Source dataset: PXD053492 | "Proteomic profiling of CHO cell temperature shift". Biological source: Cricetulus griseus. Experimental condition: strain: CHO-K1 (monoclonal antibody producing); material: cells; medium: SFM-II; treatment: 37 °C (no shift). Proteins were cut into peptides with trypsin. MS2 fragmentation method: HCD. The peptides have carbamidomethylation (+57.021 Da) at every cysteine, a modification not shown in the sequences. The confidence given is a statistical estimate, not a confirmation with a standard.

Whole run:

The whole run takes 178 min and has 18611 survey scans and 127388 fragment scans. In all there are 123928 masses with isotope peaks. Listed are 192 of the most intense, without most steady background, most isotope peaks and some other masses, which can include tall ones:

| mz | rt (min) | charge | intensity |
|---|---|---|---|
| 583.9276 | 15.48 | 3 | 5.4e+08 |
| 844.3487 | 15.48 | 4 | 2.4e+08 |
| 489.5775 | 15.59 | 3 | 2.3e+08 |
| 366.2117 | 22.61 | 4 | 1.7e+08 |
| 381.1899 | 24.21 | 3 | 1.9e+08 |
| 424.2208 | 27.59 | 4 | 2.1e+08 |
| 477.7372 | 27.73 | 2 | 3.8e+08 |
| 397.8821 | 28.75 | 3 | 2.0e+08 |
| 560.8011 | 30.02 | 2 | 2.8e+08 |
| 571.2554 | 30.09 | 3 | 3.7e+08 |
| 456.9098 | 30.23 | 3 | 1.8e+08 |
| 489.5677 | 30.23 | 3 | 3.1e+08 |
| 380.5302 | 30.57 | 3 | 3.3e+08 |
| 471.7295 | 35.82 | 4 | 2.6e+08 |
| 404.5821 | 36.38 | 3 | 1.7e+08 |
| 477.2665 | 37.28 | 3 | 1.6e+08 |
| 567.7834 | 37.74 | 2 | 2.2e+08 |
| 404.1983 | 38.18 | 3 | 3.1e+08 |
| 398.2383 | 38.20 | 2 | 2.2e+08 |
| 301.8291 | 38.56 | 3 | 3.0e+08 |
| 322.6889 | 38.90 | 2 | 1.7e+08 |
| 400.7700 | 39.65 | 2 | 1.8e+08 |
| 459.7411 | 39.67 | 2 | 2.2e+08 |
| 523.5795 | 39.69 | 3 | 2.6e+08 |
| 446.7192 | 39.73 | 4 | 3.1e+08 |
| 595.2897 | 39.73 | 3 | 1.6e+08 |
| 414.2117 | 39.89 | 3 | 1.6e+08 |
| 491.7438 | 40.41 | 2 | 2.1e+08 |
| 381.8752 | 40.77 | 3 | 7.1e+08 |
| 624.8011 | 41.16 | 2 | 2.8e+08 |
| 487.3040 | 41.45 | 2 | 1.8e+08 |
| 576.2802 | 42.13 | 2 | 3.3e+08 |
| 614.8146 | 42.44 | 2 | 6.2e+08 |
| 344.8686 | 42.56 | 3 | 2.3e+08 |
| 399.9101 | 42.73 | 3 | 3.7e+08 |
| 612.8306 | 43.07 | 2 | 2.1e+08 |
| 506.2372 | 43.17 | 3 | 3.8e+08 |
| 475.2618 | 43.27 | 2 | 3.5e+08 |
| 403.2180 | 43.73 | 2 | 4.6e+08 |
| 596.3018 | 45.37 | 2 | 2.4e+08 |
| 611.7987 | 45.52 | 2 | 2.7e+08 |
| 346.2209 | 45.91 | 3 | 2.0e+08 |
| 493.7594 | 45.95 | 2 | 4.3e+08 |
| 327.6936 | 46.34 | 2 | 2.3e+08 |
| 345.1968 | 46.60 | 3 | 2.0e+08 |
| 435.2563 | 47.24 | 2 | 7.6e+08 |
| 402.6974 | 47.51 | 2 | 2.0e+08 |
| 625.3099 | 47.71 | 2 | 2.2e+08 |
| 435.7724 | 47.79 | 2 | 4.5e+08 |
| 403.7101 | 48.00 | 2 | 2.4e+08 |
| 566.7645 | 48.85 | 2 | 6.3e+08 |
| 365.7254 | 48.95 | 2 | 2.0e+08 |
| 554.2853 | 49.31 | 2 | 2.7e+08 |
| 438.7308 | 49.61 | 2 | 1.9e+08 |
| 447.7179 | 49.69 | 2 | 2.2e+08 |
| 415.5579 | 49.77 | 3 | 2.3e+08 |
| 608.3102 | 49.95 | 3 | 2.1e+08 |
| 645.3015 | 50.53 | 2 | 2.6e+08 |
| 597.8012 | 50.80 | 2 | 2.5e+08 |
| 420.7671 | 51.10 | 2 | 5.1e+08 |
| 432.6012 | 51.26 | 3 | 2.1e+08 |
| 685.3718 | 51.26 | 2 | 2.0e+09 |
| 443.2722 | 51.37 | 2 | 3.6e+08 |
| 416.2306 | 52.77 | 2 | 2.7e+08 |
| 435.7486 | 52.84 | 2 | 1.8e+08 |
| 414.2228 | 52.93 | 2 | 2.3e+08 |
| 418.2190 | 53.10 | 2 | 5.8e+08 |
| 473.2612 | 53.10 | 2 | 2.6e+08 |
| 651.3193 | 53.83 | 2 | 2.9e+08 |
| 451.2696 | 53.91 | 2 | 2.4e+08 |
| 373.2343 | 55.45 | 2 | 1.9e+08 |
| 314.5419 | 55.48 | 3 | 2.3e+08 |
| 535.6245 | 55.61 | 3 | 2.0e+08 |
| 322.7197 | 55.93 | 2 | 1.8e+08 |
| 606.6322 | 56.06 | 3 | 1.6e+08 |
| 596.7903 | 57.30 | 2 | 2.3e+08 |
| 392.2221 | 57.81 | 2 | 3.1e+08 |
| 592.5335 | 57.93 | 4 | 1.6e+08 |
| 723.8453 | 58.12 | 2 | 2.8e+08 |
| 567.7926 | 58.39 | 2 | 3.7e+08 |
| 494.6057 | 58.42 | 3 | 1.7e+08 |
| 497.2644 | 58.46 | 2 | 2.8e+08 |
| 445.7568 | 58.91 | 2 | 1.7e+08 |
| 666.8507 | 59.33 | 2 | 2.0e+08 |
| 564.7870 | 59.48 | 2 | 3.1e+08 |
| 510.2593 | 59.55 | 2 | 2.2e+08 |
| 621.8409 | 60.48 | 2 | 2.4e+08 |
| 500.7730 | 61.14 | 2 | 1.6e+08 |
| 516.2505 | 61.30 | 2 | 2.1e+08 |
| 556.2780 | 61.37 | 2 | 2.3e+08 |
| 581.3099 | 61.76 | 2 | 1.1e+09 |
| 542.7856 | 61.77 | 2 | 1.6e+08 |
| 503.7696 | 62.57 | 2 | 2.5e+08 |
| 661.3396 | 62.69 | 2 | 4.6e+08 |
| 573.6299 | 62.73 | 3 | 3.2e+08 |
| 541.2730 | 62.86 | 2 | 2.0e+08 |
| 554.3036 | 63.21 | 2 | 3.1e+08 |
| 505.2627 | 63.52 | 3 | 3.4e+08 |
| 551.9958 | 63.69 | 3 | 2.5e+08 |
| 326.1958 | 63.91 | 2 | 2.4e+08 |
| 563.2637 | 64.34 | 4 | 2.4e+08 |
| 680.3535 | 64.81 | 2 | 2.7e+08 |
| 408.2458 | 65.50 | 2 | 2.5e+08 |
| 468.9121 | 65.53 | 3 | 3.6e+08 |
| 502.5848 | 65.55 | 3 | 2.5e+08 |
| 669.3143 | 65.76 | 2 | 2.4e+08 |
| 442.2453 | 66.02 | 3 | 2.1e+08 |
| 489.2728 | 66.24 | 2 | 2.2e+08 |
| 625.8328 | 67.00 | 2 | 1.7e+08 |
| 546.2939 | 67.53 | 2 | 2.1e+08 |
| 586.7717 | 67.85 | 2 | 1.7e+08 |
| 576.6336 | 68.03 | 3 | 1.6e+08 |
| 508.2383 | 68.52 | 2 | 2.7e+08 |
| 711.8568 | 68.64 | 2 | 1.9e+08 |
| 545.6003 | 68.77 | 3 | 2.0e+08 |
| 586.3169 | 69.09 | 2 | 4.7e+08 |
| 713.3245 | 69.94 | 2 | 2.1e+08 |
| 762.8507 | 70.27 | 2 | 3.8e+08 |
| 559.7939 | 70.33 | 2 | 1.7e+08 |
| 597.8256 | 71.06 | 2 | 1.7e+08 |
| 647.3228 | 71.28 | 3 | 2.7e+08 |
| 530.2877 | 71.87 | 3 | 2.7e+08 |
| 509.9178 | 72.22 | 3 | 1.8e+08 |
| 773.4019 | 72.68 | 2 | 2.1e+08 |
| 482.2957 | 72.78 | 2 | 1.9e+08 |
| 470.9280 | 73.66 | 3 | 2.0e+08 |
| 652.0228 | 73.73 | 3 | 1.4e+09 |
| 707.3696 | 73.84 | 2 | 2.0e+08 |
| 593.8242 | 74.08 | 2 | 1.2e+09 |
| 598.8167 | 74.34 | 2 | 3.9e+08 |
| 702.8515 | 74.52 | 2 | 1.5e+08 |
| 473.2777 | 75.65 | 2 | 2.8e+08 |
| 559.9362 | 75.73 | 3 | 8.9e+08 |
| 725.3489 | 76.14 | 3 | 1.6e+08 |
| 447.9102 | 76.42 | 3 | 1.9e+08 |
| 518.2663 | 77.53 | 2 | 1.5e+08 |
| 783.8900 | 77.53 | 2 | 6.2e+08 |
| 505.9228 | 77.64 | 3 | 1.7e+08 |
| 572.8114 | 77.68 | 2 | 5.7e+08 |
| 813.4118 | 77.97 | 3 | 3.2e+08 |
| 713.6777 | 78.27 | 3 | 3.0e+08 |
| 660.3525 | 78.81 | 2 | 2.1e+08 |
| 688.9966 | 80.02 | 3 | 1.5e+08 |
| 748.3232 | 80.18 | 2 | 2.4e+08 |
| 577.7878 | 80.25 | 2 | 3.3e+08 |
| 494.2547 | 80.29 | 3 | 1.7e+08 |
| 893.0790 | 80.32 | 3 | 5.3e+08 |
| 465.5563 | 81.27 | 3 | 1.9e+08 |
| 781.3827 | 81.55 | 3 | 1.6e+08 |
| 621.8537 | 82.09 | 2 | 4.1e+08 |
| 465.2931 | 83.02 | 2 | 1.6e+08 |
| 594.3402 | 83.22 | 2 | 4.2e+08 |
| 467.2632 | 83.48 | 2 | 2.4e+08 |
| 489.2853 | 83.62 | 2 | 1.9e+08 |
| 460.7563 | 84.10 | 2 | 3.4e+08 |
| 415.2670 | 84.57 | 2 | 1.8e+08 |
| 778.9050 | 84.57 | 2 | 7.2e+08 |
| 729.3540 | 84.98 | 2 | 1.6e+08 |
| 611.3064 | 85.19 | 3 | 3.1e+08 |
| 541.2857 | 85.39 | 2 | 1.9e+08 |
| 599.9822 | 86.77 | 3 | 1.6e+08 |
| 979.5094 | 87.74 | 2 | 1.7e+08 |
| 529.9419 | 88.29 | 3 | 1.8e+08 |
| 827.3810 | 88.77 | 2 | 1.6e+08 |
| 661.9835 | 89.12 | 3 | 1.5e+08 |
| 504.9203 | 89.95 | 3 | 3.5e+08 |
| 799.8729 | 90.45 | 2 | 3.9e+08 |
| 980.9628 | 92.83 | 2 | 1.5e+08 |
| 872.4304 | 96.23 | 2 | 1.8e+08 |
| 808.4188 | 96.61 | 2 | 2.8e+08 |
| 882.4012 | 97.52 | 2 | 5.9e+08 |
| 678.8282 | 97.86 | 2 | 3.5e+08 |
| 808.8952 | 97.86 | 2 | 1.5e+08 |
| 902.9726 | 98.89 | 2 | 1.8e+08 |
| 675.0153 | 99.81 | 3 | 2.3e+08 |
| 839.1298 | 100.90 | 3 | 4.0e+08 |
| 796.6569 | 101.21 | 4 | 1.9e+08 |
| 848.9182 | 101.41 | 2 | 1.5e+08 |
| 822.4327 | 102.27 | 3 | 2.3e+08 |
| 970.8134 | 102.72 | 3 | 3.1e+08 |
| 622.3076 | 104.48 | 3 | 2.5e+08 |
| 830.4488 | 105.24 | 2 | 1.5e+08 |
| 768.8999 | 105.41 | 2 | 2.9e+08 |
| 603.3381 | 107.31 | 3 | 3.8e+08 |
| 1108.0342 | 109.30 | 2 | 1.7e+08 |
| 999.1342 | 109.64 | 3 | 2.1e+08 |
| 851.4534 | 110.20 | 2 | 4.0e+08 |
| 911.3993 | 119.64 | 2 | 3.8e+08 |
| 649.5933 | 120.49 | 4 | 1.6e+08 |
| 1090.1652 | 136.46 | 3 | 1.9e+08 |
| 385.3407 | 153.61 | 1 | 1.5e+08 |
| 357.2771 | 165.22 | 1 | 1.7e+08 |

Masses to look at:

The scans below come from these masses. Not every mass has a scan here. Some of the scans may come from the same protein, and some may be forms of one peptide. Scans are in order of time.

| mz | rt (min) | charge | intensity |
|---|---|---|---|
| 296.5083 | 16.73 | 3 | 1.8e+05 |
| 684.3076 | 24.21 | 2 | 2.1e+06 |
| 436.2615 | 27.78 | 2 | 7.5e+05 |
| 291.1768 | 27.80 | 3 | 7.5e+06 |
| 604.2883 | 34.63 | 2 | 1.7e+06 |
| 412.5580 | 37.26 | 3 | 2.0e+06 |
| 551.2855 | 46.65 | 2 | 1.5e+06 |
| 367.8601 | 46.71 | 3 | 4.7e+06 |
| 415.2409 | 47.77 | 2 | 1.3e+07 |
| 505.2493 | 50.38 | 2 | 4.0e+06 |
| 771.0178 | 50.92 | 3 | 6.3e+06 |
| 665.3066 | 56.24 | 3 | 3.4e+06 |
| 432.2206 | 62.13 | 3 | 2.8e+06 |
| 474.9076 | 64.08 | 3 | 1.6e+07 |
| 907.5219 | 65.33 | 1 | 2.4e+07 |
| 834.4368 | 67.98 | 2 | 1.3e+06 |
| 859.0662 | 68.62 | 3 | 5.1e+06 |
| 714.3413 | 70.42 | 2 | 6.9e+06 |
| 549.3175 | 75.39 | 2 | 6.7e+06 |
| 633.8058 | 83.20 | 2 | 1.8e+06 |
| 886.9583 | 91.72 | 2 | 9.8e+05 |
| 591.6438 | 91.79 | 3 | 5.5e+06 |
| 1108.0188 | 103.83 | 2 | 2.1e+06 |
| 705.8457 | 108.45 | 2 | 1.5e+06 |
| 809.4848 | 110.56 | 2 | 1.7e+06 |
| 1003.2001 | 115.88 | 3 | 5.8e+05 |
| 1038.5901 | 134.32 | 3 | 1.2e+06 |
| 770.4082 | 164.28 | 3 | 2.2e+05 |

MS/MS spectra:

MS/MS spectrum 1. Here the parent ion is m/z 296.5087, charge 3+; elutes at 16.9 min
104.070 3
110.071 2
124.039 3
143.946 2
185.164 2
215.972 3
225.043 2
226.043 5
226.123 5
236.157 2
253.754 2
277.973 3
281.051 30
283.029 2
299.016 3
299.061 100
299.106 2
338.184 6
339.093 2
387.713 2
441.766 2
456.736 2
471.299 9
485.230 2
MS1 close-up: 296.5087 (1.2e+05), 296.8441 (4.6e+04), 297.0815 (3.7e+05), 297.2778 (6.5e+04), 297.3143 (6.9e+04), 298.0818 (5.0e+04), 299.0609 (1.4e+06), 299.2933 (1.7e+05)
Peaks accounted for: 185.164 a2 | 236.157 y4²⁺ | 338.184 y6²⁺ | 387.713 y7²⁺ | 471.299 y4
Top hit: LVGM[Oxidation]PAKR 90%

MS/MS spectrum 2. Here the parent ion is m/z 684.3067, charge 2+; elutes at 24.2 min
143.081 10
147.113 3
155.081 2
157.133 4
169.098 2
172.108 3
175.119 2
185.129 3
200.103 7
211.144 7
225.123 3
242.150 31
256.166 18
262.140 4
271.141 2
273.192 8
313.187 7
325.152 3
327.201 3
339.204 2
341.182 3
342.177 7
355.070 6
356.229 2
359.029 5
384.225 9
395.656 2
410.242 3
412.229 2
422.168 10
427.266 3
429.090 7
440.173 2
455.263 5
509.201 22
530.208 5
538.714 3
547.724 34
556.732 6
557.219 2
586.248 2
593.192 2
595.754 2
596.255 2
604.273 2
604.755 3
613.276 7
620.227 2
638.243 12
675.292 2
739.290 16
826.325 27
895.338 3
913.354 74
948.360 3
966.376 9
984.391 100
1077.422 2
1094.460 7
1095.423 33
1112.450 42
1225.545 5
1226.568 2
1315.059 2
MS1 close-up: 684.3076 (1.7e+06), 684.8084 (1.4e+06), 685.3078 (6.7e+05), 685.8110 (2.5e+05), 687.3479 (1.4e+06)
Peaks accounted for: 143.081 b2 | 147.113 y1 | 157.133 internal-AI-CO | 172.108 internal-QA-CO | 185.129 internal-AI | 200.103 internal-QA | 242.150 internal-IQ | 256.166 b3 | 262.140 y2 | 313.187 internal-AIQ | 356.229 a4 | 384.225 b4 | 422.168 y3 | 427.266 a5 | 455.263 b5 | 509.201 y4 | 547.724 y10-H2O²⁺ | 556.732 y10²⁺ | 604.273 y11-H2O²⁺ | 604.755 y11-NH3²⁺ | 613.276 y11²⁺ | 620.227 y5-H2O | 638.243 y5 | 675.292 prec-H2O²⁺ | 739.290 y6 | 826.325 y7 | 895.338 y8-H2O | 913.354 y8 | 966.376 y9-H2O | 984.391 y9 | 1095.423 y10-NH3 | 1112.450 y10 | 1225.545 y11
Top hit: AAIQASSTESCDK 99%

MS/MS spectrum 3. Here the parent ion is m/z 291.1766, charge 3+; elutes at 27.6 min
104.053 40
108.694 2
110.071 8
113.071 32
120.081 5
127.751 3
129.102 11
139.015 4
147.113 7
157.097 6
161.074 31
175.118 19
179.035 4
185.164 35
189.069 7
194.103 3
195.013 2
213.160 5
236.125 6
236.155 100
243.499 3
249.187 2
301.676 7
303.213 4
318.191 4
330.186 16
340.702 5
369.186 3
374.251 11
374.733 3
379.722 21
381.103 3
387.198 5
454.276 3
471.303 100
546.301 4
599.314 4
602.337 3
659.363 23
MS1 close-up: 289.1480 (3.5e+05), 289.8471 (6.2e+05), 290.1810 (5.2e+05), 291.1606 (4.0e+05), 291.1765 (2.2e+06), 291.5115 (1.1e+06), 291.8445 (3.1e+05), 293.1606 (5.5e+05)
Relative to scan 1, this peptide measures about 16.00 Da lighter. The peaks in common include scan 1's y4 and y4²⁺. Moved by the same mass, divided by the ion's charge: that scan's y6²⁺ to 330.186, y7²⁺ to 379.722.
Peaks accounted for: 104.053 Imm-M | 129.102 internal-VG-CO | 157.097 internal-VG | 161.074 internal-GM-CO | 175.118 y1 | 185.164 a2 | 189.069 internal-GM | 213.160 b2 | 236.155 y4²⁺ | 301.676 y5²⁺ | 303.213 y2 | 330.186 y6²⁺ | 374.251 y3 | 379.722 y7²⁺ | 454.276 y4-NH3 | 471.303 y4 | 602.337 y5 | 659.363 y6
Top hit: LVGMPAKR 99%

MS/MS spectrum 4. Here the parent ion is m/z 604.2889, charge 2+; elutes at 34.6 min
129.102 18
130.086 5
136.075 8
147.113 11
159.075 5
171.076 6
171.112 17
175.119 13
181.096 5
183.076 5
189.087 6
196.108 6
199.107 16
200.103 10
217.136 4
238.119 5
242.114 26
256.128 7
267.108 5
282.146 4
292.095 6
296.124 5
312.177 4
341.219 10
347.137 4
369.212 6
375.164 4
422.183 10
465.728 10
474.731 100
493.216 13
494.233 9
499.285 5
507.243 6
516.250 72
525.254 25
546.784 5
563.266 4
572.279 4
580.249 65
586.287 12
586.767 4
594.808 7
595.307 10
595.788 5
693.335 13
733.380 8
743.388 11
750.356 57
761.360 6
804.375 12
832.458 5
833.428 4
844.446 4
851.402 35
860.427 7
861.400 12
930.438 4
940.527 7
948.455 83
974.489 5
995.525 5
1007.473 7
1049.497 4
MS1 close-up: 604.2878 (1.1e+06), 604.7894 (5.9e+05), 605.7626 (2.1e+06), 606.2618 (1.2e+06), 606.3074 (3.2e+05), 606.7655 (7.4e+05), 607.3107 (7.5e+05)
Peaks accounted for: 159.075 b2 | 171.076 internal-ST-H2O | 171.112 internal-GI | 175.119 y1 | 181.096 internal-TP-H2O | 189.087 internal-ST | 199.107 internal-TP | 238.119 internal-PTG-H2O | 242.114 b3-H2O | 256.128 internal-PTG | 369.212 internal-PTGI | 422.183 y3 | 465.728 y9-H2O²⁺ | 474.731 y9²⁺ | 493.216 y4 | 516.250 y10-H2O²⁺ | 525.254 y10²⁺ | 580.249 y5 | 693.335 y6 | 750.356 y7 | 851.402 y8 | 930.438 y9-H2O | 948.455 y9 | 1049.497 y10
Top hit: ASTPTGISASCR 99%

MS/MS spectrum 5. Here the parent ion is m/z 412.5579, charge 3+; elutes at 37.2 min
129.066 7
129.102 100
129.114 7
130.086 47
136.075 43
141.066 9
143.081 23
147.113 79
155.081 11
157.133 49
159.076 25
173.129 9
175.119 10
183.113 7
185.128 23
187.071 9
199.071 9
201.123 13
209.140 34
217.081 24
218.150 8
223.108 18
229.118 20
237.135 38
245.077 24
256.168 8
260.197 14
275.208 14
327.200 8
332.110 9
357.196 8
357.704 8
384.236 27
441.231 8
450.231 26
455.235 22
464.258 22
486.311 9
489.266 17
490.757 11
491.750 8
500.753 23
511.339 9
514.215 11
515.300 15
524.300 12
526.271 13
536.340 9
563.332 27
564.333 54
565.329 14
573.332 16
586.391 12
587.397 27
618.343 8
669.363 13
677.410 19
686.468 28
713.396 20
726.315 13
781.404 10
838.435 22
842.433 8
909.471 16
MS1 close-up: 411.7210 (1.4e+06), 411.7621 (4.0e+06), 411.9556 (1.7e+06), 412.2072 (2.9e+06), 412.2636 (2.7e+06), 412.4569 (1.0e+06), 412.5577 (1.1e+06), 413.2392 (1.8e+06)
Peaks accounted for: 129.102 y1-H2O | 130.086 y1-NH3 | 136.075 Imm-Y | 147.113 y1 | 157.133 a2 | 185.128 b2 | 256.168 b3 | 327.200 b4 | 455.235 y9²⁺ | 490.757 y10²⁺ | 526.271 y11²⁺ | 618.343 y6 | 781.404 y7 | 838.435 y8 | 909.471 y9
Top hit: ALAAAGYDGLVSK 99%

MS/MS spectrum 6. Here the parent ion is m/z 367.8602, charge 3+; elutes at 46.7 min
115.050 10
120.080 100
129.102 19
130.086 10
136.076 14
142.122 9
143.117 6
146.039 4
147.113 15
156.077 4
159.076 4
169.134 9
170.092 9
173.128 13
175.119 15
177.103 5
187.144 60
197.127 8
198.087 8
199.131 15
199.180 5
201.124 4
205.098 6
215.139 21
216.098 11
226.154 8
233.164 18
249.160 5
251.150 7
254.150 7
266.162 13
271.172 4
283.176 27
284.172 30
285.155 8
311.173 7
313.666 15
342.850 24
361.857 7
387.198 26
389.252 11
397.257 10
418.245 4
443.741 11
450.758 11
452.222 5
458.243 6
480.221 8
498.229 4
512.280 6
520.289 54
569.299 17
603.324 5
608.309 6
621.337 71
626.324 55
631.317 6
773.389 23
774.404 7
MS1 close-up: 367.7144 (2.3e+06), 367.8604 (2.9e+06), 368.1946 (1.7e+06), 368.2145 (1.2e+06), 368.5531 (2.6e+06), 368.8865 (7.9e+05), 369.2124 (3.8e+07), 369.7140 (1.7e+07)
Peaks accounted for: 115.050 b2 | 120.080 Imm-F | 129.102 y1-H2O | 130.086 y1-NH3 | 147.113 y1 | 159.076 internal-GT | 177.103 internal-FG-CO | 187.144 internal-TL-CO | 197.127 internal-TL-H2O | 198.087 b3-H2O | 199.131 y3²⁺ | 205.098 internal-FG | 215.139 internal-TL | 216.098 b3 | 251.150 internal-IH | 266.162 y2-H2O | 284.172 y2 | 285.155 y5²⁺ | 311.173 b4-H2O | 313.666 y6²⁺ | 361.857 prec-H2O³⁺ | 387.198 y7²⁺ | 397.257 y3 | 443.741 y8²⁺ | 458.243 b5-H2O | 512.280 y4 | 569.299 y5 | 608.309 y6-H2O | 626.324 y6 | 773.389 y7
Top hit: GGTLFGGDIHK 99%

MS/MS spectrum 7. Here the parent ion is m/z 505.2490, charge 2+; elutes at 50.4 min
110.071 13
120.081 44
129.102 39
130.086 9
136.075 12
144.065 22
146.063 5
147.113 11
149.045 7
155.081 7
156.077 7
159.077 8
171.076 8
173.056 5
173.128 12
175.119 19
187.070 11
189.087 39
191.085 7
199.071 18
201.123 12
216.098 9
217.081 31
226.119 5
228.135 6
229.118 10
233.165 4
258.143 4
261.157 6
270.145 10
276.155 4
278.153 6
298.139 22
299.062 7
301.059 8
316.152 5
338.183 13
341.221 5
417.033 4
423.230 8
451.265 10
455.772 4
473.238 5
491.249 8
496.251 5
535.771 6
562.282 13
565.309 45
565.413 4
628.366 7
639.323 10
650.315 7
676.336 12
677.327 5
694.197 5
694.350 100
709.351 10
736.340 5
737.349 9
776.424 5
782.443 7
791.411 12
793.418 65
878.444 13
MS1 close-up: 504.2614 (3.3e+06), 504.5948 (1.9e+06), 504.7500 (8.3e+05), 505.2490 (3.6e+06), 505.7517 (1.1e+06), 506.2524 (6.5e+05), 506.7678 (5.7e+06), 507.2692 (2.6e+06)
Peaks accounted for: 136.075 Imm-Y | 173.128 internal-TV-CO | 175.119 y1 | 189.087 a2 | 199.071 b2-H2O | 201.123 internal-TV | 217.081 b2 | 228.135 internal-NI | 229.118 internal-VE | 298.139 b3-H2O | 316.152 b3 | 338.183 y2 | 451.265 y3 | 565.309 y4 | 676.336 y5-H2O | 677.327 y5-NH3 | 694.350 y5 | 793.418 y6
Top hit: DTVENIYR 99%

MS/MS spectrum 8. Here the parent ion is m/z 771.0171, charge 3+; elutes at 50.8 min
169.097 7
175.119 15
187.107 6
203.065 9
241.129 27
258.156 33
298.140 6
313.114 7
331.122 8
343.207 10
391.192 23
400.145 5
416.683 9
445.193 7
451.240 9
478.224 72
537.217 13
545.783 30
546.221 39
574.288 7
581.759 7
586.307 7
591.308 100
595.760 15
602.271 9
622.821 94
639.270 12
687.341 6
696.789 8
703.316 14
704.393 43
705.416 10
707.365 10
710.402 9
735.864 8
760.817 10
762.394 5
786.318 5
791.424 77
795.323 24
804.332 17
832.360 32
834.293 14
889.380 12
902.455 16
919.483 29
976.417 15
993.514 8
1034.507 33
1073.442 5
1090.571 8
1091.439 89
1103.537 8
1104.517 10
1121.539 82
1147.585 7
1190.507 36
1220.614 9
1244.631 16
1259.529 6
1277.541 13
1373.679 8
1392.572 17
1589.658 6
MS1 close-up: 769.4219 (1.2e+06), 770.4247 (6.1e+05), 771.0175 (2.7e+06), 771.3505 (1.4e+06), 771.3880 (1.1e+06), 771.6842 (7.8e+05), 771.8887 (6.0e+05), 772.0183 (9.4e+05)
Peaks accounted for: 169.097 internal-VS-H2O | 175.119 y1 | 187.107 internal-VS | 203.065 internal-SD | 241.129 b2-NH3 | 258.156 b2 | 313.114 internal-SDQ-H2O | 331.122 internal-SDQ | 391.192 y3 | 416.683 b7²⁺ | 445.193 b8²⁺ | 451.240 y8-H2O²⁺ | 478.224 y4 | 537.217 b10-H2O²⁺ | 546.221 b10²⁺ | 591.308 y5 | 595.760 b11²⁺ | 602.271 b5 | 639.270 b12²⁺ | 696.789 b13²⁺ | 703.316 b6 | 704.393 y6 | 760.817 b14²⁺ | 791.424 y7 | 795.323 b15-H2O²⁺ | 804.332 b15²⁺ | 832.360 b7 | 889.380 b8 | 902.455 y8-NH3 | 919.483 y8 | 976.417 b9 | 1034.507 y9 | 1091.439 b10 | 1103.537 y10-H2O | 1104.517 y10-NH3 | 1121.539 y10 | 1190.507 b11 | 1220.614 y11 | 1259.529 b12-H2O | 1277.541 b12 | 1392.572 b13 | 1589.658 b15-H2O
Top hit: TRPSCTEGSDVSDQSILSSER 99%

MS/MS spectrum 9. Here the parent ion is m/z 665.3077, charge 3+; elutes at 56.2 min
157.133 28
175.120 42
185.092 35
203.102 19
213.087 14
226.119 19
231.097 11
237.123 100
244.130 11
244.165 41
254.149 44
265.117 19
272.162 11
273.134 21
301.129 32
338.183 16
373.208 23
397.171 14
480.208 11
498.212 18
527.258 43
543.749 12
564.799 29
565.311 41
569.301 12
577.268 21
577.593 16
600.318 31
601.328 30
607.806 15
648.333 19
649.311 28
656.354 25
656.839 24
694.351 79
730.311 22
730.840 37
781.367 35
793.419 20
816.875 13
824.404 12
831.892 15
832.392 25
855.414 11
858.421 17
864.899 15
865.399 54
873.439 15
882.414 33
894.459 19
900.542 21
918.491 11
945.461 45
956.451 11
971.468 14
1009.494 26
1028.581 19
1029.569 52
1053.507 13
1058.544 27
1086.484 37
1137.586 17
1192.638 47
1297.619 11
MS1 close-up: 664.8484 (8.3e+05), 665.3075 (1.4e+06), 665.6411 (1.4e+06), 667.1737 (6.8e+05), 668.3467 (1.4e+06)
Against scan 7, the neutral mass is about 984.42 Da heavier. Shared peaks include scan 7's y1, y2, y4, y5 and y6.
Peaks accounted for: 175.120 y1 | 203.102 a2 | 213.087 b2-H2O | 231.097 b2 | 338.183 y2 | 565.311 y4 | 569.301 y9²⁺ | 649.311 y10²⁺ | 694.351 y5 | 730.840 y11²⁺ | 781.367 y12²⁺ | 793.419 y6 | 831.892 y13²⁺ | 832.392 y13²⁺ isotope | 882.414 y14²⁺ | 894.459 y7 | 1009.494 y8 | 1137.586 y9 | 1297.619 y10
Top hit: ETTTTYCKDTVENIYR 99%

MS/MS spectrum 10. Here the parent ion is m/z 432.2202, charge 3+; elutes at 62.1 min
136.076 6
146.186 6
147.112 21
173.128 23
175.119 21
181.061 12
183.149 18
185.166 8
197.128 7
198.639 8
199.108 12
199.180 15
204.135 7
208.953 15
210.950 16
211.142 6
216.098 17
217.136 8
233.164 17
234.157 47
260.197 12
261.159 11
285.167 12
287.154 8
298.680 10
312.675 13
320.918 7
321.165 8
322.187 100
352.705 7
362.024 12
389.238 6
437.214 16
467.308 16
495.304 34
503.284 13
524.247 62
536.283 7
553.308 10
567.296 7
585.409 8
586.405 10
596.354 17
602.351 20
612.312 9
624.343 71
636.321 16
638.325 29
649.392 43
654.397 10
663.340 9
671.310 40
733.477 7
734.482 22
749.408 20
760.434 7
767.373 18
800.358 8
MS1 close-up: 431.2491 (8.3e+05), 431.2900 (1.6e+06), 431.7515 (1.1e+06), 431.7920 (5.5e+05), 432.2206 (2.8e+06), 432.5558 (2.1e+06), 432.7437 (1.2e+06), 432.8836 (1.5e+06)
Peaks accounted for: 175.119 y1 | 285.167 b3 | 312.675 b6²⁺ | 322.187 y2 | 437.214 y3 | 467.308 a5 | 495.304 b5 | 524.247 y4 | 596.354 a6 | 612.312 y10²⁺ | 624.343 b6 | 671.310 y5 | 800.358 y6
Top hit: AGRPLEFSDFR 99%

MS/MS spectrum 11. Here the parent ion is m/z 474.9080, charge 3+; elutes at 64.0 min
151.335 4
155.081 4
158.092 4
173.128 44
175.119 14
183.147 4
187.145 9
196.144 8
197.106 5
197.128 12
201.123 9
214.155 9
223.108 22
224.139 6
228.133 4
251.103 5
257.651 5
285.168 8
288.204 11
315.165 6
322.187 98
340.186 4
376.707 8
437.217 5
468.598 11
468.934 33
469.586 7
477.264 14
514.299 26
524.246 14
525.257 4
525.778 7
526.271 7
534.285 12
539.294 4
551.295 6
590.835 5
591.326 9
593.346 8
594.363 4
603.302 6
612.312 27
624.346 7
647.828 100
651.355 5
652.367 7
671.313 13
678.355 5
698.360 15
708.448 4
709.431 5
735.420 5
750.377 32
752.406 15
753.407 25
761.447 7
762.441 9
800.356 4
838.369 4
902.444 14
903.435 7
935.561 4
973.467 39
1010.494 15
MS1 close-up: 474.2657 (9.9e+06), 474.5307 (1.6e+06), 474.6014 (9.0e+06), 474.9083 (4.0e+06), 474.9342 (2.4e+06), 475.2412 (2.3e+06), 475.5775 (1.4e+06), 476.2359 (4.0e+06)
Relative to scan 10, this peptide measures about 128.06 Da heavier. Shared peaks include scan 10's y1, y2, y3, y4, y5, y6 and y10²⁺. Shifted by that mass, divided by the ion's charge: scan 10's b6 to 752.406 (b8 here), b6²⁺ to 376.707 (b8²⁺ here).
Peaks accounted for: 158.092 y1-NH3 | 175.119 y1 | 285.168 internal-AGR | 322.187 y2 | 340.186 internal-PLE | 376.707 b8²⁺ | 437.217 y3 | 524.246 y4 | 603.302 y10-H2O²⁺ | 612.312 y10²⁺ | 647.828 y11²⁺ | 671.313 y5 | 752.406 b8 | 800.356 y6 | 1010.494 y8
Top hit: GAAGRPLEFSDFR 99%

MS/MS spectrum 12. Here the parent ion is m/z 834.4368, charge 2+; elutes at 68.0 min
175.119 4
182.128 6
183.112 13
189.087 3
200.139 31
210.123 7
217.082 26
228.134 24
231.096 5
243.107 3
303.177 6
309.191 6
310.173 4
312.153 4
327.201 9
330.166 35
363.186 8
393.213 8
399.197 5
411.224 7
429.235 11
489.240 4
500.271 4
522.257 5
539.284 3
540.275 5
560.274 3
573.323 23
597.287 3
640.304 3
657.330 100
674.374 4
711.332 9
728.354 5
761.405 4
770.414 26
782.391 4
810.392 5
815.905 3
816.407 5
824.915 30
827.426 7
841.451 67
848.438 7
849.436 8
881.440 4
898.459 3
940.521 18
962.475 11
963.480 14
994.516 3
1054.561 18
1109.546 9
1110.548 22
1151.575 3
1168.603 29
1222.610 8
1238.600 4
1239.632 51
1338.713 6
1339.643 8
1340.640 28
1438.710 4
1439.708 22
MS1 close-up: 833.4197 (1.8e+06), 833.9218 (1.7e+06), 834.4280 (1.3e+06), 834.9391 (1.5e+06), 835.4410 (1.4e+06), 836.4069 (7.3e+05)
Peaks accounted for: 175.119 y1 | 189.087 a2 | 217.082 b2 | 303.177 y2 | 312.153 b3-H2O | 330.166 b3 | 399.197 internal-VANN | 411.224 b4-H2O | 429.235 b4 | 489.240 y4 | 500.271 b5 | 560.274 y5 | 597.287 b6-NH3 | 640.304 y6-NH3 | 657.330 y6 | 711.332 b7-NH3 | 728.354 b7 | 770.414 y7 | 810.392 b8-NH3 | 827.426 b8 | 841.451 y8 | 881.440 b9-NH3 | 898.459 b9 | 940.521 y9 | 994.516 b10-NH3 | 1054.561 y10 | 1151.575 y11-NH3 | 1168.603 y11 | 1222.610 y12-NH3 | 1239.632 y12 | 1338.713 y13
Top hit: SELVANNVALPAGEQR 99%
Looks chimeric with: QVVTEFNSSTPLSEK (2+, m/z 833.42): 228.134 b2 | 327.201 b3 | 363.186 y3 | 573.323 y5 | 674.374 y6 | 761.405 y7 | 848.438 y8 | 962.475 y9 | 1109.546 y10 | 1339.643 y12 | 1438.710 y13

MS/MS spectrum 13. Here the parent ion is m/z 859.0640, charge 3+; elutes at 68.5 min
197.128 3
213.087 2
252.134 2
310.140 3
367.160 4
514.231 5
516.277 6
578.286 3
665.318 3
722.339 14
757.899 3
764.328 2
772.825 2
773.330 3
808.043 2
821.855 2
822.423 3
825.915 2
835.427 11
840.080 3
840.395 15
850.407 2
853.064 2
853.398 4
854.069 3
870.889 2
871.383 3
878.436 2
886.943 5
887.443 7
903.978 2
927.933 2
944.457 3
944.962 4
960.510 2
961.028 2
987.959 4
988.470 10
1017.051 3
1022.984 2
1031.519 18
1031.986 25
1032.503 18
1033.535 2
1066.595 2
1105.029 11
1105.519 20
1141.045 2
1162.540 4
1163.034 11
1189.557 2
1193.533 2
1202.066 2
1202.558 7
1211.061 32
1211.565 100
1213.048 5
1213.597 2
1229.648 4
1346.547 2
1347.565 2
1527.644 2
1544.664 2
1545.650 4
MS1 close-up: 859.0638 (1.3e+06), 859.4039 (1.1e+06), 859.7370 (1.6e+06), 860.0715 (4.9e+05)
Peaks accounted for: 252.134 b3 | 310.140 internal-PPD | 367.160 b4 | 514.231 b5 | 516.277 y11²⁺ | 578.286 y6 | 665.318 y7 | 722.339 y8 | 757.899 y15²⁺ | 764.328 b14-NH3²⁺ | 772.825 b14²⁺ | 773.330 b14²⁺ isotope | 822.423 y16²⁺ | 835.427 y9 | 853.064 prec-H2O³⁺ | 853.398 prec-NH3³⁺ | 870.889 b16²⁺ | 878.436 y17-NH3²⁺ | 886.943 y17²⁺ | 887.443 y17²⁺ isotope | 944.457 y18²⁺ | 944.962 y18²⁺ isotope | 987.959 y19²⁺ | 1022.984 y20-NH3²⁺ | 1105.029 y21²⁺ | 1162.540 y22²⁺ | 1163.034 y22²⁺ isotope | 1202.066 y23-H2O²⁺ | 1202.558 y23-NH3²⁺ | 1211.061 y23²⁺ | 1229.648 y13 | 1346.547 b12 | 1527.644 b14-NH3 | 1544.664 b14
Top hit: GPPDFSSDEEREPTPVLGSGTSTGR 99%

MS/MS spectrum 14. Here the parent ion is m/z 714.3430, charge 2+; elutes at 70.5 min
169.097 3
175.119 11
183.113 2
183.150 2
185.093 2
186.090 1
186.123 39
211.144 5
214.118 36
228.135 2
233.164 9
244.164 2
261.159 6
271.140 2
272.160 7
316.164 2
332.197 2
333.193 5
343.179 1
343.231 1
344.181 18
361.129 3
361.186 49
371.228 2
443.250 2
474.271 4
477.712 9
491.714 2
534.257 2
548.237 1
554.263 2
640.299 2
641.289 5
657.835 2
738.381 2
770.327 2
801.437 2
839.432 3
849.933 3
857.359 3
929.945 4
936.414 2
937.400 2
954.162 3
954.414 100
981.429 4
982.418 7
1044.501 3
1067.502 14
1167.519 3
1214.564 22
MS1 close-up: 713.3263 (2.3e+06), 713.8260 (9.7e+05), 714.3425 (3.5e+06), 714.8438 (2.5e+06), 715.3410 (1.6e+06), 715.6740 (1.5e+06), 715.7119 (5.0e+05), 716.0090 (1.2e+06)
Peaks accounted for: 175.119 y1 | 183.150 internal-IP-CO | 185.093 internal-PS | 186.123 a2 | 211.144 internal-IP | 214.118 b2 | 233.164 internal-FI-CO | 261.159 internal-FI | 333.193 a3 | 343.179 b3-H2O | 361.186 b3 | 474.271 b4 | 477.712 y8²⁺ | 534.257 y9²⁺ | 554.263 y4 | 641.289 y5 | 770.327 y6 | 857.359 y7 | 936.414 y8-H2O | 954.414 y8 | 1067.502 y9 | 1214.564 y10
Top hit: NVFIPSESTYDR 99%

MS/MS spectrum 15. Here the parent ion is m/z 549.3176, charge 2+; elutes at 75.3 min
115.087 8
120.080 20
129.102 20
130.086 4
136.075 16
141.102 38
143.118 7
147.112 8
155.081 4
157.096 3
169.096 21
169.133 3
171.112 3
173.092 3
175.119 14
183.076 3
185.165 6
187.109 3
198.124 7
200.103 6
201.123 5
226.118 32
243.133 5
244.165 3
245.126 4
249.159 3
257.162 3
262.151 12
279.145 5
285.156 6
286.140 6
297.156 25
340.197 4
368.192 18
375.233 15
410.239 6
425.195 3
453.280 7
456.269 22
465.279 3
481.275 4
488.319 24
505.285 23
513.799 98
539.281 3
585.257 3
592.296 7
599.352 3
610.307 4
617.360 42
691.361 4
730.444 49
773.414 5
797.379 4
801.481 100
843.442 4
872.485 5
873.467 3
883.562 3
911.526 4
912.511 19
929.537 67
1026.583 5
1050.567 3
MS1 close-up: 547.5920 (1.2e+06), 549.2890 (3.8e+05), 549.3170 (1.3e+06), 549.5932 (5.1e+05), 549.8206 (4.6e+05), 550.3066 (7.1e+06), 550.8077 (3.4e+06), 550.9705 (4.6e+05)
Peaks accounted for: 141.102 a2 | 169.096 b2 | 175.119 y1 | 198.124 internal-PQ-CO | 200.103 internal-QA | 201.123 internal-LS | 226.118 internal-PQ | 243.133 internal-LE | 245.126 y2-NH3 | 262.151 y2 | 279.145 b3-H2O | 297.156 b3 | 340.197 a4 | 368.192 b4 | 375.233 y3 | 410.239 internal-PQAL | 453.280 a5 | 456.269 y8-H2O²⁺ | 465.279 y8²⁺ | 481.275 b5 | 488.319 y4 | 505.285 y9-NH3²⁺ | 513.799 y9²⁺ | 539.281 internal-PQALE | 599.352 y5-H2O | 617.360 y5 | 730.444 y6 | 801.481 y7 | 911.526 y8-H2O | 912.511 y8-NH3 | 929.537 y8 | 1026.583 y9
Top hit: APQALEILSR 99%

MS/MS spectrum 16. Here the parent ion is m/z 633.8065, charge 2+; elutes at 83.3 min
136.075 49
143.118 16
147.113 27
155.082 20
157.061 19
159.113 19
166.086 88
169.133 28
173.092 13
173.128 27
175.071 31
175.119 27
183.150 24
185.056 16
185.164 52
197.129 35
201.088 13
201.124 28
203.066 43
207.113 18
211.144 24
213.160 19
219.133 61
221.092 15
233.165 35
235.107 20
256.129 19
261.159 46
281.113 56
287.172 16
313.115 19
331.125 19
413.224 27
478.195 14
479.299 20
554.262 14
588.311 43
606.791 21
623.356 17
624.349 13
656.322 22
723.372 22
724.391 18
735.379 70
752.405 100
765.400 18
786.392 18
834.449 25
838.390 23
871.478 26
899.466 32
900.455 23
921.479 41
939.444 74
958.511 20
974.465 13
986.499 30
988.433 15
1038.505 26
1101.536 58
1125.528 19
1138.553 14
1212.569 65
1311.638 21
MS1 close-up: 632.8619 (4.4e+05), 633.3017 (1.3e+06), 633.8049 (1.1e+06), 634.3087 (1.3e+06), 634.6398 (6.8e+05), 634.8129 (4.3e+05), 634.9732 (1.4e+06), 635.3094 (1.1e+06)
Relative to scan 11, the neutral mass is about 156.10 Da lighter. The peaks in common include that scan's b8. Moved by the same mass: scan 11's y2 to 166.086 (y1 here), y3 to 281.113 (y2 here).
Peaks accounted for: 166.086 y1 | 281.113 y2 | 413.224 b5 | 623.356 b7 | 735.379 b8-NH3 | 752.405 b8 | 871.478 a9 | 899.466 b9 | 958.511 a10 | 986.499 b10 | 1101.536 b11 | 1138.553 y10
Top hit: GAAGRPLEFSDF 99%

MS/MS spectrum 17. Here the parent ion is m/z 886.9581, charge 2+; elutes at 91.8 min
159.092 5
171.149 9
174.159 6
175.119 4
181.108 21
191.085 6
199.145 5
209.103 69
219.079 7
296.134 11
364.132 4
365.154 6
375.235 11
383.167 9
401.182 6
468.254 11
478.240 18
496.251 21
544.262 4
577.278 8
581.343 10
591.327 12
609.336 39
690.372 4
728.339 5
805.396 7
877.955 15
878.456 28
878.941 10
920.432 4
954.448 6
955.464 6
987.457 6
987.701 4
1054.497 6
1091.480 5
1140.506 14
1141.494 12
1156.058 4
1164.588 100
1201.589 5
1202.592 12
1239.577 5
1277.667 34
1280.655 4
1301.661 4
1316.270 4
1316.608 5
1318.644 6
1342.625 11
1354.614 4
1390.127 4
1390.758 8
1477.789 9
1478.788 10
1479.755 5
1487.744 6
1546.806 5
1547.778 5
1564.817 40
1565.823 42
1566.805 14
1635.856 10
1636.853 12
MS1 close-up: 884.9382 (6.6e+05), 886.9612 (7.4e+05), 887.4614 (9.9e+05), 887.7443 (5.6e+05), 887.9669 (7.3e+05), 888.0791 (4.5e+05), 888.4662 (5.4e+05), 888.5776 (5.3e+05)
Peaks accounted for: 175.119 y1 | 181.108 a2 | 209.103 b2 | 296.134 b3 | 365.154 b4-H2O | 375.235 y3 | 383.167 b4 | 468.254 a5 | 478.240 b5-H2O | 496.251 b5 | 581.343 a6 | 591.327 b6-H2O | 609.336 b6 | 877.955 prec-H2O²⁺ | 878.456 prec-NH3²⁺ | 954.448 y8 | 1164.588 y10 | 1277.667 y11 | 1390.758 y12 | 1477.789 y13 | 1478.788 y13 isotope | 1546.806 y14-H2O | 1547.778 y14-NH3 | 1564.817 y14 | 1565.823 y14 isotope | 1635.856 y15 | 1636.853 y15 isotope
Top hit: HASSILPITEFSDISR 99%

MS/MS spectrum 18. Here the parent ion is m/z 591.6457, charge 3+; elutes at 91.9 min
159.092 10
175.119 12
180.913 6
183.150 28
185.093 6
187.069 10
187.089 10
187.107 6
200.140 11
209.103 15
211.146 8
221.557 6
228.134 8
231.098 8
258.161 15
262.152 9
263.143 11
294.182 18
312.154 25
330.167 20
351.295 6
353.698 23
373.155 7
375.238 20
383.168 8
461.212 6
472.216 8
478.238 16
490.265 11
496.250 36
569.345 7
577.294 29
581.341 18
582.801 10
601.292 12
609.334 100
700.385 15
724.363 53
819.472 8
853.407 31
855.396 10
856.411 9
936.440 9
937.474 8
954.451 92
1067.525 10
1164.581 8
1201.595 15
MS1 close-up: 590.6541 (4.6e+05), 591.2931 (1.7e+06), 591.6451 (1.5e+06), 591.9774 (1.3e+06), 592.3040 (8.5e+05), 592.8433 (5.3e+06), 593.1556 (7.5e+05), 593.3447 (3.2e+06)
Same neutral mass as scan 17, at another charge and at about the same time. Shared peaks include that scan's b2, b4, b5, b6, y1, y3, y8 and y10.
Peaks accounted for: 175.119 y1 | 183.150 internal-LP-CO | 209.103 b2 | 211.146 internal-LP | 231.098 internal-TE | 262.152 y2 | 353.698 b7²⁺ | 375.238 y3 | 383.168 b4 | 478.238 b5-H2O | 490.265 y4 | 496.250 b5 | 577.294 y5 | 581.341 a6 | 582.801 y10²⁺ | 609.334 b6 | 724.363 y6 | 819.472 b8 | 853.407 y7 | 936.440 y8-H2O | 954.451 y8 | 1067.525 y9 | 1164.581 y10
Top hit: HASSILPITEFSDISR 90%
Looks chimeric with: VWDAVSGDELMTLAHK (3+, m/z 591.29): 472.216 b4 | 569.345 y5 | 700.385 y6 | 1201.595 y11

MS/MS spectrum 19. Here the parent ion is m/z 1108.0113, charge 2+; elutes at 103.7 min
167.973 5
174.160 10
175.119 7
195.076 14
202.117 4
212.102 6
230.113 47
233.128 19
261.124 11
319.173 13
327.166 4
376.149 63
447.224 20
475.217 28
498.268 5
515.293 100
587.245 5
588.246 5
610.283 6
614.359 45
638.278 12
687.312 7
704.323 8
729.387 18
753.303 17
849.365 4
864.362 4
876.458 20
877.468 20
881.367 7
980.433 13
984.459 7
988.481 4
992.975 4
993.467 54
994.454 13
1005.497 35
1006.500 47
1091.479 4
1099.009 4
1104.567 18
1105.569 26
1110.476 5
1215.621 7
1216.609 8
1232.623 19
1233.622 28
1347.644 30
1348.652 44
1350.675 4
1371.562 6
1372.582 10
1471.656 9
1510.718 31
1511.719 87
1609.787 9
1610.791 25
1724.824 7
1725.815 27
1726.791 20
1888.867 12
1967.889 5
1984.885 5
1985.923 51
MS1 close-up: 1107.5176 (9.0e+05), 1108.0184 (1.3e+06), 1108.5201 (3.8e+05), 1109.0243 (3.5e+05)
Peaks accounted for: 175.119 y1 | 202.117 a2 | 212.102 b2-H2O | 230.113 b2 | 233.128 internal-PY-CO | 261.124 internal-PY | 319.173 y3 | 327.166 b3 | 376.149 internal-PYD | 475.217 internal-PYDV | 498.268 y5-NH3 | 515.293 y5 | 587.245 b5-H2O | 614.359 y6 | 638.278 internal-PYDVY | 704.323 b6 | 729.387 y7 | 849.365 b7-H2O | 876.458 y8 | 877.468 y8 isotope | 984.459 y17-H2O²⁺ | 988.481 y9-NH3 | 993.467 y17²⁺ | 1005.497 y9 | 1099.009 prec-H2O²⁺ | 1104.567 y10 | 1215.621 y11-H2O | 1233.622 y11 | 1348.652 y12 | 1511.719 y13 | 1610.791 y14 | 1725.815 y15 | 1888.867 y16 | 1967.889 y17-H2O | 1985.923 y17
Top hit: TQPYDVYDQ[Deamidated]VEFDVPVGSR 75%; else TQPYDVYDQVEFDVPVGSR via the M+1 peak 10%; else anything else 15%
The extra dalton could be deamidation or an isotope peak.

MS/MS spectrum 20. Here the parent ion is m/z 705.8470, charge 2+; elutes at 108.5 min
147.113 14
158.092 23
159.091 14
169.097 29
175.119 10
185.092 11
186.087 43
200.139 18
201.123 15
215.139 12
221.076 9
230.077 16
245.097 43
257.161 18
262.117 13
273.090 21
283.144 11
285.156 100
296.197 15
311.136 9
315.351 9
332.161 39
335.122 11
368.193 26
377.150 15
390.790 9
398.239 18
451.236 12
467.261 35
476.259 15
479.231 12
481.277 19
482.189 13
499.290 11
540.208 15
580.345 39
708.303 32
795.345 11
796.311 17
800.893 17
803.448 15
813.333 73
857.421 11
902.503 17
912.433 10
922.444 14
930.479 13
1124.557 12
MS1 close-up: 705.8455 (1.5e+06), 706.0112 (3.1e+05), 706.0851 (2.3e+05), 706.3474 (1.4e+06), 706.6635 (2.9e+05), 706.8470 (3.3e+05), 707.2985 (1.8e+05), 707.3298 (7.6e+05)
Peaks accounted for: 158.092 a2 | 169.097 internal-PA | 186.087 b2 | 201.123 internal-TV | 215.139 internal-IT | 221.076 y2 | 230.077 internal-ND | 257.161 a3 | 262.117 internal-FN | 285.156 b3 | 332.161 internal-PAY | 335.122 y3 | 398.239 b4 | 479.231 internal-PAYF | 481.277 b5-H2O | 482.189 y4 | 499.290 b5 | 540.208 internal-YFND | 580.345 b6-H2O | 708.303 internal-PAYFND | 795.345 y7-H2O | 796.311 y7-NH3 | 813.333 y7
Top hit: NAVITVPAYFNDS 99%

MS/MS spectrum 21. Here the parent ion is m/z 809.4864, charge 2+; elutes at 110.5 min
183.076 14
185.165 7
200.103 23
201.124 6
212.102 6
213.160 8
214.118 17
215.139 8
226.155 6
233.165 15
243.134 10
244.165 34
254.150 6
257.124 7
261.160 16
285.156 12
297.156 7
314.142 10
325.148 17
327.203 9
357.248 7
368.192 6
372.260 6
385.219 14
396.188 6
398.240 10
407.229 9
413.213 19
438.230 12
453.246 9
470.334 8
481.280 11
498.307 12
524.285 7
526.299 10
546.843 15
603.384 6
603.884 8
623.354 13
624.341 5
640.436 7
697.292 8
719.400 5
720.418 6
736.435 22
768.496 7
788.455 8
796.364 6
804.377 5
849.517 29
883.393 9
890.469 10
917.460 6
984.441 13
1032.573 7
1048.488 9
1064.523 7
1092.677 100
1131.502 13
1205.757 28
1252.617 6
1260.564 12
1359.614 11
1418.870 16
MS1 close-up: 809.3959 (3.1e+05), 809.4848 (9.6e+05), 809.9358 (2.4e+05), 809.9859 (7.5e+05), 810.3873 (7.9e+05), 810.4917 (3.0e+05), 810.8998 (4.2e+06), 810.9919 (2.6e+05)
Peaks accounted for: 183.076 b2-NH3 | 185.165 internal-VL-CO | 200.103 b2 | 212.102 internal-PN | 213.160 internal-VL | 214.118 internal-GGV | 226.155 y2-H2O | 244.165 y2 | 257.124 b3 | 314.142 b4 | 327.203 internal-GGVL | 357.248 y3 | 385.219 a5 | 396.188 b5-NH3 | 413.213 b5 | 453.246 internal-PNIQ | 470.334 y4 | 524.285 internal-PNIQA | 526.299 b6 | 546.843 y10²⁺ | 603.384 y11²⁺ | 603.884 y11²⁺ isotope | 623.354 b7 | 640.436 y6 | 768.496 y7 | 1092.677 y10 | 1205.757 y11 | 1418.870 y14
Top hit: AQGGVLPNIQAVLLPK 99%

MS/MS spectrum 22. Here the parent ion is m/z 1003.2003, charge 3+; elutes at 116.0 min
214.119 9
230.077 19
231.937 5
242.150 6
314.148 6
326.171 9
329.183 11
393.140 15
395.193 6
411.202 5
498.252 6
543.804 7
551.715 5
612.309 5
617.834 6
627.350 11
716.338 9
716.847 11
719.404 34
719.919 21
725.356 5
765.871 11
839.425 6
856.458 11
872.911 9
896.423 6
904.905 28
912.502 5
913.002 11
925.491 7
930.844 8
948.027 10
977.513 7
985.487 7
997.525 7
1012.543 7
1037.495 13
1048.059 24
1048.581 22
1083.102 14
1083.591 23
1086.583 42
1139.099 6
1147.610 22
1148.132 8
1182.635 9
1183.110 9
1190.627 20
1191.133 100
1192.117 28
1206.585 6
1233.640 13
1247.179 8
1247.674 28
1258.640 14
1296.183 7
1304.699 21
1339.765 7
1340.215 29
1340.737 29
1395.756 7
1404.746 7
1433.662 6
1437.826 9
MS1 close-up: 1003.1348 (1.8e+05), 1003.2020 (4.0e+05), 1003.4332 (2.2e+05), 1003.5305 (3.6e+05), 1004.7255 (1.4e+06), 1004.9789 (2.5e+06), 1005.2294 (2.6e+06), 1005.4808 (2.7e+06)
Peaks accounted for: 242.150 internal-LQ | 314.148 internal-QAN | 329.183 b3 | 627.350 b6 | 719.404 y13²⁺ | 912.502 y17²⁺ | 913.002 y17²⁺ isotope | 948.027 y18²⁺ | 997.525 prec-NH3³⁺ | 1012.543 y19²⁺ | 1048.059 y20²⁺ | 1083.591 y21²⁺ | 1139.099 y22-NH3²⁺ | 1147.610 y22²⁺ | 1182.635 y23-NH3²⁺ | 1191.133 y23²⁺ | 1247.674 y24²⁺ | 1296.183 y25-NH3²⁺ | 1304.699 y25²⁺ | 1340.215 y26²⁺ | 1395.756 y27-NH3²⁺ | 1437.826 y13
Top hit: SLQANISQAAQ[Deamidated]AISADPSRAPQALEILSR 55%; else SLQANISQAAQAISADPSRAPQ[Deamidated]ALEILSR 20%; else anything else 25%
The fragments leave the site open.

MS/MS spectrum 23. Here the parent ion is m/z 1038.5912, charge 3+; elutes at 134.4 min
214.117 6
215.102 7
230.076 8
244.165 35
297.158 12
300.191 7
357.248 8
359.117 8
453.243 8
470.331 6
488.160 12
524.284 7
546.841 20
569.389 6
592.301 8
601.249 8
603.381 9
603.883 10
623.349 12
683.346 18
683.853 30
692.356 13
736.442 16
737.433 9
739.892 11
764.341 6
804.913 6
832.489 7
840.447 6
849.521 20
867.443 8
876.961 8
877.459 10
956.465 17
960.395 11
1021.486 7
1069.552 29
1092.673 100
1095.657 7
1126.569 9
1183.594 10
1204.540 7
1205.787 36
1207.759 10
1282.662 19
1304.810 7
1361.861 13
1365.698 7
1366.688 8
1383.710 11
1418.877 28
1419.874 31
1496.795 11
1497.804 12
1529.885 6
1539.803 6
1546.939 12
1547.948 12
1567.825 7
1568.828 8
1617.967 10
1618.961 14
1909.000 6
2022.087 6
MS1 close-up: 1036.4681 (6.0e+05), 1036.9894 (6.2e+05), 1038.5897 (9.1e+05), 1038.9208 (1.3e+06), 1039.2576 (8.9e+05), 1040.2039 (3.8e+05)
Relative to scan 21, the neutral mass is about 1495.79 Da heavier. The peaks in common include that scan's y2, y3, y4, y10, y10²⁺, y11²⁺ and y14. Shifted by that mass: that scan's b5 to 1909.000 (b19 here), b6 to 2022.087 (b20 here).
Peaks accounted for: 214.117 internal-GGV | 230.076 b2 | 244.165 y2 | 357.248 y3 | 359.117 b3 | 453.243 internal-PNIQ | 470.331 y4 | 488.160 b4 | 524.284 internal-PNIQA | 546.841 y10²⁺ | 592.301 b11²⁺ | 601.249 b5 | 603.381 y11²⁺ | 603.883 y11²⁺ isotope | 623.349 internal-PNIQAV | 683.346 b13-H2O²⁺ | 683.853 b13-NH3²⁺ | 692.356 b13²⁺ | 739.892 b14-H2O²⁺ | 876.961 b17²⁺ | 877.459 b17²⁺ isotope | 956.465 b8 | 1069.552 b9 | 1092.673 y10 | 1126.569 b10 | 1183.594 b11 | 1282.662 b12 | 1304.810 y12 | 1361.861 y13 | 1365.698 b13-H2O | 1366.688 b13-NH3 | 1383.710 b13 | 1418.877 y14 | 1419.874 y14 isotope | 1496.795 b14 | 1497.804 b14 isotope | 1529.885 y15-NH3 | 1546.939 y15 | 1547.948 y15 isotope | 1567.825 b15 | 1568.828 b15 isotope | 1617.967 y16 | 1618.961 y16 isotope | 1909.000 b19 | 2022.087 b20
Top hit: NDEELNKLLGGVTIAQGGVLPNIQAVLLPK 99%

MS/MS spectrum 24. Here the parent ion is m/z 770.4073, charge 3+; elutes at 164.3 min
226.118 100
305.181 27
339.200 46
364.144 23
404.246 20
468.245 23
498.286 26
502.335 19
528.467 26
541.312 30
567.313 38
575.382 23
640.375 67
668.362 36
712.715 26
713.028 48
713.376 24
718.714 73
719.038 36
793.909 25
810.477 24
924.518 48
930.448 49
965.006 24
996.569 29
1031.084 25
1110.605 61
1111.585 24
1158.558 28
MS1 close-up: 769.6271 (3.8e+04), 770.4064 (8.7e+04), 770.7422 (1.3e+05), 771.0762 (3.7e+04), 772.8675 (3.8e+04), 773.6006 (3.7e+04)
Peaks accounted for: 305.181 y3 | 339.200 internal-PQI | 404.246 y4 | 468.245 internal-PQIE | 498.286 y10²⁺ | 541.312 y5 | 567.313 internal-PQIEV | 640.375 y6 | 668.362 internal-PQIEVT | 793.909 y15²⁺ | 810.477 y8 | 924.518 y9 | 1110.605 y11
Top hit: GVPQIEVTFDLDANGIVHVSAK 45%; else GVPQIEVTFDIDANGIVHVSAK 45%
Leucine and isoleucine cannot be told apart here.

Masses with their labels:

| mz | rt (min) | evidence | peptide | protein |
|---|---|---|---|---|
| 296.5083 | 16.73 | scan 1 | LVGM[Oxidation]PAKR | HSPA9 |
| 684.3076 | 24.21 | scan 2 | AAIQASSTESCDK | Lamina-associated polypeptide 2, isoforms beta/delta/epsilon/gamma (A0A061ILB0) |
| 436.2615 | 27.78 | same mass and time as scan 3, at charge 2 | LVGMPAKR | HSPA9 |
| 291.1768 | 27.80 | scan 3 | LVGMPAKR | HSPA9 |
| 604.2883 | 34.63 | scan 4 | ASTPTGISASCR | Lamina-associated polypeptide 2, isoforms beta/delta/epsilon/gamma (A0A061ILB0) |
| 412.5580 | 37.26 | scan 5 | ALAAAGYDGLVSK | a variant or close relative of Histone H2A type 1 (G3HDT6) |
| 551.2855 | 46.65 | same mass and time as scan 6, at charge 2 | GGTLFGGDIHK | Lamina-associated polypeptide 2, isoforms beta/delta/epsilon/gamma (A0A061ILB0) |
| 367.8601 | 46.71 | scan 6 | GGTLFGGDIHK | Lamina-associated polypeptide 2, isoforms beta/delta/epsilon/gamma (A0A061ILB0) |
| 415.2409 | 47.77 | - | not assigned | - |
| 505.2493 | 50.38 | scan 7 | DTVENIYR | Lamina-associated polypeptide 2, isoforms beta/delta/epsilon/gamma (A0A061ILB0) |
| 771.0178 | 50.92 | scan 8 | TRPSCTEGSDVSDQSILSSER | Lamina-associated polypeptide 2, isoforms beta/delta/epsilon/gamma (A0A061ILB0) |
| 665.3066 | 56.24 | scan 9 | ETTTTYCKDTVENIYR | Lamina-associated polypeptide 2, isoforms beta/delta/epsilon/gamma (A0A061ILB0) |
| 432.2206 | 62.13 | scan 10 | AGRPLEFSDFR | Lamina-associated polypeptide 2, isoforms beta/delta/epsilon/gamma (A0A061ILB0) |
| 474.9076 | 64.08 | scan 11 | GAAGRPLEFSDFR | Lamina-associated polypeptide 2, isoforms beta/delta/epsilon/gamma (A0A061ILB0) |
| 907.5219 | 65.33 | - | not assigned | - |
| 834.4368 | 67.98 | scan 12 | SELVANNVALPAGEQR | Lamina-associated polypeptide 2, isoforms beta/delta/epsilon/gamma (A0A061ILB0) |
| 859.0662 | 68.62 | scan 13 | GPPDFSSDEEREPTPVLGSGTSTGR | Lamina-associated polypeptide 2, isoforms beta/delta/epsilon/gamma (A0A061ILB0) |
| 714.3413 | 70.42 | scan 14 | NVFIPSESTYDR | Lamina-associated polypeptide 2, isoforms beta/delta/epsilon/gamma (A0A061ILB0) |
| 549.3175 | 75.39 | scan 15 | APQALEILSR | Lamina-associated polypeptide 2, isoforms beta/delta/epsilon/gamma (A0A061ILB0) |
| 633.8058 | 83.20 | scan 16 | GAAGRPLEFSDF | Lamina-associated polypeptide 2, isoforms beta/delta/epsilon/gamma (A0A061ILB0) |
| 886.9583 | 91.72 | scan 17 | HASSILPITEFSDISR | Lamina-associated polypeptide 2, isoforms beta/delta/epsilon/gamma (A0A061ILB0) |
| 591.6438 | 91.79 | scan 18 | HASSILPITEFSDISR | Lamina-associated polypeptide 2, isoforms beta/delta/epsilon/gamma (A0A061ILB0) |
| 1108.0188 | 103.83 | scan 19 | TQPYDVYDQ[Deamidated]VEFDVPVGSR (uncertain) | Ndufs2 |
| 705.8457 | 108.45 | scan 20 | NAVITVPAYFNDS | HSPA9 |
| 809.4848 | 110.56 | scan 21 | AQGGVLPNIQAVLLPK | Histone H2A type 1 (G3HDT6) |
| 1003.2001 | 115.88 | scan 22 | SLQANISQAAQ[Deamidated]AISADPSRAPQALEILSR (uncertain) | Lamina-associated polypeptide 2, isoforms beta/delta/epsilon/gamma (A0A061ILB0), if the peptide is right |
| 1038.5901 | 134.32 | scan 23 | NDEELNKLLGGVTIAQGGVLPNIQAVLLPK | a variant or close relative of Histone H2A type 1 (G3HDT6) |
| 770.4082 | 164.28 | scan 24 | GVPQIEVTFDLDANGIVHVSAK (I or L uncertain) | HSPA9 |

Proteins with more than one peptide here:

- Scans 1, 3, 20 and 24: 3 peptides of Stress-70 protein, mitochondrial (HSPA9, O35501). These scans cover residues 100-107, 188-200 and 514-535 of its 679 residues.
- Scans 2, 4, 6, 7, 8, 9, 10, 11, 12, 13, 14, 15, 16, 17 and 18: 14 peptides of Lamina-associated polypeptide 2, isoforms beta/delta/epsilon/gamma (H671_1g3499, A0A061ILB0). These scans cover residues 18-33, 61-85, 273-284, 314-329, 335-355, 549-561, 609-618, 673-683, 816-831, 865-876 and 881-893 of its 965 residues. Scan 22 may belong here too.
- Scans 5, 21 and 23: 3 peptides of Histone H2A type 1 (I79_008702, G3HDT6) or of its close relatives.